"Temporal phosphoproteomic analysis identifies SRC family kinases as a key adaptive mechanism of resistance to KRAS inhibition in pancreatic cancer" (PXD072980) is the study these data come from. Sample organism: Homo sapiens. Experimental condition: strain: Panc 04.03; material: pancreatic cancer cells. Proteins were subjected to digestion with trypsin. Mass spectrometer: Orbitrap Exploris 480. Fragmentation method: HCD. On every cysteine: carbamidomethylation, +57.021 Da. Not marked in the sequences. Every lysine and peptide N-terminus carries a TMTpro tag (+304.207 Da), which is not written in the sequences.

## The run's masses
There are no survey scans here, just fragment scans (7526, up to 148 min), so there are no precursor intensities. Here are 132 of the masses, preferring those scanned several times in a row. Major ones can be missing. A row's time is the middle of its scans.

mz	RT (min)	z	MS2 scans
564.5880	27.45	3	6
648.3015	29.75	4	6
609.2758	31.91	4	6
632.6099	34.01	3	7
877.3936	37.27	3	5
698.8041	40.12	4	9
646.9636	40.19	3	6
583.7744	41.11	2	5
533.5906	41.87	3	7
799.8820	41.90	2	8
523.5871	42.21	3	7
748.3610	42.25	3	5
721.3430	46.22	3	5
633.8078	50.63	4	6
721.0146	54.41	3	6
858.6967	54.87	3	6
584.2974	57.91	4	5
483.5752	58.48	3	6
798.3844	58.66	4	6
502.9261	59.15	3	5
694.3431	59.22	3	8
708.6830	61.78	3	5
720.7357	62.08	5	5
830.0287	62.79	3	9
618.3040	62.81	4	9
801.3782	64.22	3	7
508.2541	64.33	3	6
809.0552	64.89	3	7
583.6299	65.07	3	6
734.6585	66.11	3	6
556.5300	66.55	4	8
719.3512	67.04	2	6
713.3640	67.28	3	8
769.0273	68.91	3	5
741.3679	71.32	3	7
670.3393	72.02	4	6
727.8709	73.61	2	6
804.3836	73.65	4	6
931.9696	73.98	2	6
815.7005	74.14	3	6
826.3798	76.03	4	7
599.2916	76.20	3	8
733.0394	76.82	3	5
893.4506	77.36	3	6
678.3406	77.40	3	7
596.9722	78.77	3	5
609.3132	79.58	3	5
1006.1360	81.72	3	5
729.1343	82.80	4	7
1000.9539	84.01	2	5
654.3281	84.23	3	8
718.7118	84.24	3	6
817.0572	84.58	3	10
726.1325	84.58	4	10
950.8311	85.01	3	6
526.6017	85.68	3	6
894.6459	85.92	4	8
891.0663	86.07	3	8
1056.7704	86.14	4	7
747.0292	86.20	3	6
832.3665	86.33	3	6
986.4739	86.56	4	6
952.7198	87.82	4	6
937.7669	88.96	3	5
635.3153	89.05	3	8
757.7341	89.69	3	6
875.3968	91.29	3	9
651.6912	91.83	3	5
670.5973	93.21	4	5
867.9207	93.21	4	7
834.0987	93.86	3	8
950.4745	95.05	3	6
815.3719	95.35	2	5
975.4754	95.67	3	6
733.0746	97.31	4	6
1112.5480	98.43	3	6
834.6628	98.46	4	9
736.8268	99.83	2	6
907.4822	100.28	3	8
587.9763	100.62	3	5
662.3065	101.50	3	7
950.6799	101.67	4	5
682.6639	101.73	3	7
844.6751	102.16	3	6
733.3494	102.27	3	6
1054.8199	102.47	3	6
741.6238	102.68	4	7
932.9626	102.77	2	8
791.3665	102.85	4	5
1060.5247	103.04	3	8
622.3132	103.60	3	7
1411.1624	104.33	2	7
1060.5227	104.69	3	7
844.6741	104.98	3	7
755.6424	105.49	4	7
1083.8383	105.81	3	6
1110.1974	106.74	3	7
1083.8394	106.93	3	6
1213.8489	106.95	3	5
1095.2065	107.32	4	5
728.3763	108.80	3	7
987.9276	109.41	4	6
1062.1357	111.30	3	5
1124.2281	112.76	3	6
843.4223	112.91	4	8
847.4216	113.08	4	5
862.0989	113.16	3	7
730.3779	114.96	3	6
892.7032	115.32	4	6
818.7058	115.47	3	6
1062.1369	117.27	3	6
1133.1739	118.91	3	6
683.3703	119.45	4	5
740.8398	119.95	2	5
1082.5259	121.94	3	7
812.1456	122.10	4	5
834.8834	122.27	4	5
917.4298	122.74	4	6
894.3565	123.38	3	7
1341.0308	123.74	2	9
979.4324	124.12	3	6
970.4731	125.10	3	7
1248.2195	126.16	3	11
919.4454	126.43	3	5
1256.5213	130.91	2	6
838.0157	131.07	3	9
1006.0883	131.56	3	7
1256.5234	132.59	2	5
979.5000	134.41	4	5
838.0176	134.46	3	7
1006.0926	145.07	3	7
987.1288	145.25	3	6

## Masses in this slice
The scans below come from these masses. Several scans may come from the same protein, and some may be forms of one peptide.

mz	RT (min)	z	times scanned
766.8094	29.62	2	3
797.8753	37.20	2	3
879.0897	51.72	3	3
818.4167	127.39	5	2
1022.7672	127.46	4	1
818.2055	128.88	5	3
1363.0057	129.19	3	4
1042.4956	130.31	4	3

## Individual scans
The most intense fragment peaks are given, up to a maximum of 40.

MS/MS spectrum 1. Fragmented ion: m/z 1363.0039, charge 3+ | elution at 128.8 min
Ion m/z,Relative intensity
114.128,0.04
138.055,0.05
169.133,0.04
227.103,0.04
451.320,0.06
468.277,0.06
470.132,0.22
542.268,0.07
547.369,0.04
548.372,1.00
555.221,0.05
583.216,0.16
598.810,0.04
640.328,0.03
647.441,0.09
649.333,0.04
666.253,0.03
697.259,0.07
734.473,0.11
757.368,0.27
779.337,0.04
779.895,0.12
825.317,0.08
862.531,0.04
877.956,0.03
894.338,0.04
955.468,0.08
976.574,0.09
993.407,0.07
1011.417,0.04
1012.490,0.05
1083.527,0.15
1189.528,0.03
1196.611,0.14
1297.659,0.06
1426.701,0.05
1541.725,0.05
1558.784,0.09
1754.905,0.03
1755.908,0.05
Plausible peptides:
- YSSDPTGALTEDSIDDTFLPVPEY[Phospho]INQSVPK (0.99)
From: Epidermal growth factor receptor (EGFR, P00533)
Labelled peaks:
internal PE 227.103
y1+ 451.320
b1+ 468.277
internal PEY[Phospho] 470.132
y2+ 548.372
internal PEY[Phospho]I 583.216
y3+ 647.441
internal PVPEY[Phospho] 666.253
internal PEY[Phospho]IN 697.259
y4+ 734.473
b4+ 757.368
internal PVPEY[Phospho]I 779.337
y10++ 779.895
internal PEY[Phospho]INQ 825.317
y5+ 862.531
y12++ 877.956
b6+ 955.468
y6+ 976.574
b7+ 1012.490
b8+ 1083.527
b9+ 1196.611
b10+ 1297.659
b11+ 1426.701
b12+ 1541.725
y10+ 1558.784
y12+ 1754.905
y12+ 13C 1755.908

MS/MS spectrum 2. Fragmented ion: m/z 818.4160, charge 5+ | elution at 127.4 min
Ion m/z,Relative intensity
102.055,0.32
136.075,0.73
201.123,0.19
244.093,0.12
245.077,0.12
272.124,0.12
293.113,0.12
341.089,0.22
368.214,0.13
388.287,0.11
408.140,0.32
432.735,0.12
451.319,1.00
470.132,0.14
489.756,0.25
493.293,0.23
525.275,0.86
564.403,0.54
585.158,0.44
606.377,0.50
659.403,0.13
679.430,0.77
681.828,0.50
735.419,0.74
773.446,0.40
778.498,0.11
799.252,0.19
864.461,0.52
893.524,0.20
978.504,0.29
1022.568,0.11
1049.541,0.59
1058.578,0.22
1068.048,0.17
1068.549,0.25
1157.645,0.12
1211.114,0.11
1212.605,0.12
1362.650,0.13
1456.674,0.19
Plausible peptides:
- STLEENAYEDIVGDLPKENPY[Phospho]EDVDLK (0.99)
From: DENN domain-containing protein 2B (DENND2B, P78524)
Labelled peaks:
Imm-E 102.055
Imm-Y 136.075
internal EN 244.093
internal ED 245.077
internal VGD 272.124
internal YE 293.113
internal PY[Phospho] 341.089
internal YED 408.140
y1+ 451.319
internal PY[Phospho]E 470.132
b2+ 493.293
y2+ 564.403
internal PY[Phospho]ED 585.158
b3+ 606.377
internal PKE 659.403
y3+ 679.430
y8++ 681.828
b4+ 735.419
internal PKEN 773.446
y4+ 778.498
internal PY[Phospho]EDVD 799.252
b5+ 864.461
y5+ 893.524
b6+ 978.504
y6+ 1022.568
b7+ 1049.541
y12++ 1068.048
y12++ 13C 1068.549
b8+ 1212.605
y8+ 1362.650
b10+ 1456.674

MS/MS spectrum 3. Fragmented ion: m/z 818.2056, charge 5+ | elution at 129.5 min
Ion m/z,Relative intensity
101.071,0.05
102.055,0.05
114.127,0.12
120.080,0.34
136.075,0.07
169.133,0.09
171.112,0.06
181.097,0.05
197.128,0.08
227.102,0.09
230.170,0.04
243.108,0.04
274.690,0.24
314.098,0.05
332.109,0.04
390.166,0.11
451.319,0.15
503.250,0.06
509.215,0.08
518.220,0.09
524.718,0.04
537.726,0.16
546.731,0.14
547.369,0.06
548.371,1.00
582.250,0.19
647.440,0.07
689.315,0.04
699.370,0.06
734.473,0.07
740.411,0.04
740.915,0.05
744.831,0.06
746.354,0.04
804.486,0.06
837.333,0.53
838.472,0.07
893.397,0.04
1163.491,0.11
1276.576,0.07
Same neutral mass as scan 1, in a different charge state. A modification may sit on another residue here, which would move the fragments between the two sites. Shared peaks include scan 1's y1+, y2+, y3+ and y4+.
Plausible peptides:
- Y[Phospho]SSDPTGALTEDSIDDTFLPVPEYINQSVPK (0.60)
- anything else (0.40)
From: Epidermal growth factor receptor (EGFR, P00533), if the peptide is right
Labelled peaks:
Imm-Q 101.071
Imm-E 102.055
Imm-F 120.080
Imm-Y 136.075
internal PV-CO 169.133
internal PV 197.128
internal PE 227.102
internal NQ 243.108
y2++ 274.690
internal EDS-H2O 314.098
internal EDS 332.109
internal PEY 390.166
y1+ 451.319
internal PEYI 503.250
y2+ 548.371
y3+ 647.440
internal PVPEYI 699.370
y4+ 734.473
b4+ 837.333
b8+ 1163.491
b9+ 1276.576

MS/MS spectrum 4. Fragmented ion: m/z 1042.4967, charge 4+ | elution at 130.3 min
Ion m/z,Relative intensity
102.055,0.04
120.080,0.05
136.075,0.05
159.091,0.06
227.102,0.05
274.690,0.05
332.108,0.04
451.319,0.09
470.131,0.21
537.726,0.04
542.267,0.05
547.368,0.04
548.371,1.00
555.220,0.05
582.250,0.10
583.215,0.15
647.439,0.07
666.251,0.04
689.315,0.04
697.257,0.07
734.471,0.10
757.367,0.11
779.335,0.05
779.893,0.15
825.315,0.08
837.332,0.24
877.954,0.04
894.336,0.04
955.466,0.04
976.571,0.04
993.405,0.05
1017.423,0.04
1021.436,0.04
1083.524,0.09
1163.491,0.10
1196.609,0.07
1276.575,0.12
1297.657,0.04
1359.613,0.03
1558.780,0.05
Against scan 1, this peptide measures about 79.97 Da heavier. Shared peaks include that scan's y1+, y2+, y3+, y4+, y6+, y10+, y10++ and y12++. Moved by the same mass: scan 1's b4+ to 837.332, b8+ to 1163.491, b9+ to 1276.575.
Plausible peptides:
- Y[Phospho]SSDPTGALTEDSIDDTFLPVPEY[Phospho]INQSVPK (0.90)
From: Epidermal growth factor receptor (EGFR, P00533)
Labelled peaks:
Imm-E 102.055
Imm-F 120.080
Imm-Y 136.075
internal PE 227.102
y2++ 274.690
internal EDS 332.108
y1+ 451.319
internal PEY[Phospho] 470.131
y2+ 548.371
internal PEY[Phospho]I 583.215
y3+ 647.439
internal PVPEY[Phospho] 666.251
internal PEY[Phospho]IN 697.257
y4+ 734.471
internal PVPEY[Phospho]I 779.335
y10++ 779.893
internal PEY[Phospho]INQ 825.315
b4+ 837.332
y12++ 877.954
y6+ 976.571
b6-H2O+ 1017.423
b8+ 1163.491
b9+ 1276.575
b10-H2O+ 1359.613
y10+ 1558.780

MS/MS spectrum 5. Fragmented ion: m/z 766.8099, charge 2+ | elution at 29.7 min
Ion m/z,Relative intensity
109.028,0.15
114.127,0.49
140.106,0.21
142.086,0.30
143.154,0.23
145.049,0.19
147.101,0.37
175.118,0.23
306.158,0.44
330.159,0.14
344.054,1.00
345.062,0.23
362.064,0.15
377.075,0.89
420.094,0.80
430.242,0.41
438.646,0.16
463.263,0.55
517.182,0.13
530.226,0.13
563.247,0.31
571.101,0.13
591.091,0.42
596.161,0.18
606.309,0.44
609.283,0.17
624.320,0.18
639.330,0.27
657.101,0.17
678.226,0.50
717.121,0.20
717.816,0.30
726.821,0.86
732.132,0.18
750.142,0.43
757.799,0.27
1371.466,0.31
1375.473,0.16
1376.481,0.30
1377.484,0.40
Plausible peptides:
- TCSDY[Phospho]SEMR (0.80)
- T[Phospho]CSDYSEMR (0.05)
- anything else (0.15)
Same sequence; the site is what is uncertain.
From: Disks large homolog 5 (DLG5, Q8TDM6)
Labelled peaks, assuming the first:
y1+ 175.118
y2+ 306.158
p-H3PO4++ 717.816
p-H2O++ 757.799

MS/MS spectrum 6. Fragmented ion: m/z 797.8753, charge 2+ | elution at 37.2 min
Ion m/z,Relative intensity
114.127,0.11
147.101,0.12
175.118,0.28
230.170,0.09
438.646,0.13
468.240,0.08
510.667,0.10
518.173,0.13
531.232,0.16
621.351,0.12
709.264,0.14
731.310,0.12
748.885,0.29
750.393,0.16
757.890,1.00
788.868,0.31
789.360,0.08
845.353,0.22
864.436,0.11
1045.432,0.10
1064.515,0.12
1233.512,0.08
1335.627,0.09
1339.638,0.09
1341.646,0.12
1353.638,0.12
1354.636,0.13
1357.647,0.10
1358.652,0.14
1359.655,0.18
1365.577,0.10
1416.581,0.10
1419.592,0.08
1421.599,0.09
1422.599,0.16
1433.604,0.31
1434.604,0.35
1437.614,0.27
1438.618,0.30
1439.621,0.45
Plausible peptides:
- GSTAENAEY[Phospho]LR (0.99)
From: Epidermal growth factor receptor (EGFR, P00533)
Labelled peaks:
y1+ 175.118
y3+ 531.232
b4+ 621.351
y5+ 731.310
p-H3PO4++ 748.885
b5+ 750.393
p-H2O++ 788.868
p-NH3++ 789.360
y6+ 845.353
b6+ 864.436
y8+ 1045.432
b8+ 1064.515
y10+ 1233.512

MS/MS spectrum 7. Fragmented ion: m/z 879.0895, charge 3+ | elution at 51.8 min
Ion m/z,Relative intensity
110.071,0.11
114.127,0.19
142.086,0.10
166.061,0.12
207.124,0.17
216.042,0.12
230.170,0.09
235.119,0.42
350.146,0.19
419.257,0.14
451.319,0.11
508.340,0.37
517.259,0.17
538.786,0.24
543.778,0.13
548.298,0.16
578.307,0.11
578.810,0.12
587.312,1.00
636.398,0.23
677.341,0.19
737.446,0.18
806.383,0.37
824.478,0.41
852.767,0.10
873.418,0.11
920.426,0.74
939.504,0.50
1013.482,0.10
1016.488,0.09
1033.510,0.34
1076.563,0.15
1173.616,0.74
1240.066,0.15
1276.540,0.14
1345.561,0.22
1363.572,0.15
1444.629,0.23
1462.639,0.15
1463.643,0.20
Plausible peptides:
- NEEENIY[Phospho]SVPHDSTQGK (0.99)
From: Rho GTPase-activating protein 35 (ARHGAP35, Q9NRY4)
Labelled peaks:
Imm-H 110.071
internal PH-CO 207.124
Imm-Y(ph) 216.042
internal PH 235.119
internal PHD 350.146
b1+ 419.257
y1+ 451.319
y2+ 508.340
y7++ 538.786
b2+ 548.298
y8-H2O++ 578.307
y8-H2O++ 13C 578.810
y8++ 587.312
y3+ 636.398
b3+ 677.341
y4+ 737.446
b4+ 806.383
y5+ 824.478
p-NH3+++ 873.418
b5+ 920.426
y6+ 939.504
b6-NH3+ 1016.488
b6+ 1033.510
y7+ 1076.563
y8+ 1173.616
b7+ 1276.540
b8-H2O+ 1345.561
b8+ 1363.572
b9-H2O+ 1444.629
b9+ 1462.639
b9+ 13C 1463.643

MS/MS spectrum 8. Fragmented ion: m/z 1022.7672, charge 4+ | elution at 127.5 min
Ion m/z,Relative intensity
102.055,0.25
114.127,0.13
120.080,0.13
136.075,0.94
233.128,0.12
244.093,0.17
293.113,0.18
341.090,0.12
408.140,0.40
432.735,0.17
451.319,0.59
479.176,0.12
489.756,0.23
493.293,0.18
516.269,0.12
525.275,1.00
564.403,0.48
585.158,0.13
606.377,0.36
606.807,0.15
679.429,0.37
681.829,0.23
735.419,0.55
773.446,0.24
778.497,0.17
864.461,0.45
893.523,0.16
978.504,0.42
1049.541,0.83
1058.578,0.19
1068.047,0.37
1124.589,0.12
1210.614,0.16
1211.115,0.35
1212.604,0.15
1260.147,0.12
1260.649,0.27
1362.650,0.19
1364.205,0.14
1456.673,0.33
The same neutral mass as scan 2, at another charge and at about the same time. Shared peaks include scan 2's y1+, y2+, y3+, y4+, y5+, y8+, y8++ and y12++.
Plausible peptides:
- STLEENAYEDIVGDLPKENPY[Phospho]EDVDLK (0.99)
From: DENN domain-containing protein 2B (DENND2B, P78524)
Labelled peaks:
Imm-E 102.055
Imm-Y 136.075
internal EN 244.093
internal YE 293.113
internal PY[Phospho] 341.090
internal YED 408.140
y1+ 451.319
internal AYED 479.176
b2+ 493.293
y2+ 564.403
internal PY[Phospho]ED 585.158
b3+ 606.377
y3+ 679.429
y8++ 681.829
b4+ 735.419
internal PKEN 773.446
y4+ 778.497
b5+ 864.461
y5+ 893.523
b6+ 978.504
b7+ 1049.541
y12++ 1068.047
y13++ 1124.589
y15++ 1210.614
y15++ 13C 1211.115
b8+ 1212.604
y16++ 1260.147
y16++ 13C 1260.649
y8+ 1362.650
b10+ 1456.673

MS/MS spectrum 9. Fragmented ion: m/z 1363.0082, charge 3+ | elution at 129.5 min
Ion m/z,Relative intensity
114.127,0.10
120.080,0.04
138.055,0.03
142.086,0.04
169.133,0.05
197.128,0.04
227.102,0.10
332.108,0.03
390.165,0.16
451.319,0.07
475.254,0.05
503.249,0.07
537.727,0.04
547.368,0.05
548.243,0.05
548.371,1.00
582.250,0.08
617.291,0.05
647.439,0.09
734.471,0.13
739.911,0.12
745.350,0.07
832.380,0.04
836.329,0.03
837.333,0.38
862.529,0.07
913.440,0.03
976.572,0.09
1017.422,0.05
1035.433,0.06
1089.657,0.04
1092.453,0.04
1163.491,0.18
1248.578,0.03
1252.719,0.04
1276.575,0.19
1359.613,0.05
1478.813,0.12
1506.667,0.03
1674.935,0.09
Same precursor as scan 1. A modification may sit on another residue here, which would move the fragments between the two sites. Shared peaks include that scan's y1+, y2+, y3+, y4+, y5+ and y6+.
Plausible peptides:
- Y[Phospho]SSDPTGALTEDSIDDTFLPVPEYINQSVPK (0.99)
From: Epidermal growth factor receptor (EGFR, P00533)
Labelled peaks:
Imm-F 120.080
internal PV-CO 169.133
internal PV 197.128
internal PE 227.102
internal EDS 332.108
internal PEY 390.165
y1+ 451.319
internal PEYI 503.249
b1+ 548.243
y2+ 548.371
internal PEYIN 617.291
y3+ 647.439
y4+ 734.471
y10++ 739.911
internal PEYINQ 745.350
b4+ 837.333
y5+ 862.529
y6+ 976.572
b6-H2O+ 1017.422
b6+ 1035.433
y7+ 1089.657
b7+ 1092.453
b8+ 1163.491
a9+ 1248.578
y8+ 1252.719
b9+ 1276.575
b10-H2O+ 1359.613
y10+ 1478.813
b11+ 1506.667
y12+ 1674.935

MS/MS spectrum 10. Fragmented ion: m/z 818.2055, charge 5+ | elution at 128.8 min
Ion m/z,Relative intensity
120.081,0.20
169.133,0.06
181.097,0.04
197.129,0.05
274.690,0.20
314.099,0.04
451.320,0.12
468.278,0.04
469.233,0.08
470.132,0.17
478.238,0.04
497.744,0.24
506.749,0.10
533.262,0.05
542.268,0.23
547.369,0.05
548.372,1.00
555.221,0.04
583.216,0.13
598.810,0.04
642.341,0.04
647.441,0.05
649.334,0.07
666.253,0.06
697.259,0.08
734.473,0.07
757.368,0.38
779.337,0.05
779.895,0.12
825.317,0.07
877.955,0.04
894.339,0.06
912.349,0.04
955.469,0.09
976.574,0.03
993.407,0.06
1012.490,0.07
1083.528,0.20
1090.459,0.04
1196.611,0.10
Same neutral mass as scan 1, in a different charge state and at about the same time. Shared peaks include that scan's b9+, y1+, y2+, y3+, y4+, y6+, y10++ and y12++.
Plausible peptides:
- YSSDPTGALTEDSIDDTFLPVPEY[Phospho]INQSVPK (0.90)
From: Epidermal growth factor receptor (EGFR, P00533)
Labelled peaks:
Imm-F 120.081
internal PV-CO 169.133
internal PV 197.129
y2++ 274.690
y1+ 451.320
b1+ 468.278
internal PEY[Phospho] 470.132
y2+ 548.372
internal PEY[Phospho]I 583.216
b3+ 642.341
y3+ 647.441
internal PVPEY[Phospho] 666.253
internal PEY[Phospho]IN 697.259
y4+ 734.473
b4+ 757.368
internal PVPEY[Phospho]I 779.337
y10++ 779.895
internal PEY[Phospho]INQ 825.317
y12++ 877.955
b6+ 955.469
y6+ 976.574
b7+ 1012.490
b8+ 1083.528
b9+ 1196.611

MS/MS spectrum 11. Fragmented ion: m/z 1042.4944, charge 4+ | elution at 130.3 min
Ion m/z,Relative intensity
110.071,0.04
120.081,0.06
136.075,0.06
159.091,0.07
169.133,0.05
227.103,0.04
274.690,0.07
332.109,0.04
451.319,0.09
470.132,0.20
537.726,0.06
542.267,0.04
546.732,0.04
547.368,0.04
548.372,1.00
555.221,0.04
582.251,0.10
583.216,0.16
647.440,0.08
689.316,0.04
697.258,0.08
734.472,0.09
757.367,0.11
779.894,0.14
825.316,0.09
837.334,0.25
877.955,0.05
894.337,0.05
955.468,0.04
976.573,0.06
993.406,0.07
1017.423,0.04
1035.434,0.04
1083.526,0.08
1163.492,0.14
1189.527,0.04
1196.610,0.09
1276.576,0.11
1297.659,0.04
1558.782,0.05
Same precursor as scan 4 and at about the same time. The peaks in common include that scan's y2+, y2++, y3+, y4+, y6+, y10+, y10++ and y12++.
Plausible peptides:
- Y[Phospho]SSDPTGALTEDSIDDTFLPVPEY[Phospho]INQSVPK (0.90)
From: Epidermal growth factor receptor (EGFR, P00533)
Labelled peaks:
Imm-F 120.081
Imm-Y 136.075
internal PE 227.103
y2++ 274.690
internal EDS 332.109
y1+ 451.319
internal PEY[Phospho] 470.132
y2+ 548.372
internal PEY[Phospho]I 583.216
y3+ 647.440
internal PEY[Phospho]IN 697.258
y4+ 734.472
y10++ 779.894
internal PEY[Phospho]INQ 825.316
b4+ 837.334
y12++ 877.955
y6+ 976.573
b6-H2O+ 1017.423
b6+ 1035.434
b8+ 1163.492
b9+ 1276.576
y10+ 1558.782

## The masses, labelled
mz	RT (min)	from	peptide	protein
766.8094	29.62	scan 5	TCSDY[Phospho]SEMR (site uncertain)	DLG5
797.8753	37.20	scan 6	GSTAENAEY[Phospho]LR	EGFR
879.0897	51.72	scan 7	NEEENIY[Phospho]SVPHDSTQGK	ARHGAP35
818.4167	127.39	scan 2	STLEENAYEDIVGDLPKENPY[Phospho]EDVDLK	DENND2B
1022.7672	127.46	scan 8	STLEENAYEDIVGDLPKENPY[Phospho]EDVDLK	DENND2B
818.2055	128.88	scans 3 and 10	YSSDPTGALTEDSIDDTFLPVPEY[Phospho]INQSVPK	EGFR
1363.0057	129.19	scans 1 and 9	Y[Phospho]SSDPTGALTEDSIDDTFLPVPEYINQSVPK	EGFR
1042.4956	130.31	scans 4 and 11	Y[Phospho]SSDPTGALTEDSIDDTFLPVPEY[Phospho]INQSVPK	EGFR

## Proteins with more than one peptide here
- Scans 1, 4, 6, 9, 10 and 11: 2 peptides of Epidermal growth factor receptor (EGFR, P00533). These scans cover residues 1069-1099 and 1189-1199 of its 1210 residues. Scan 3 may belong here too.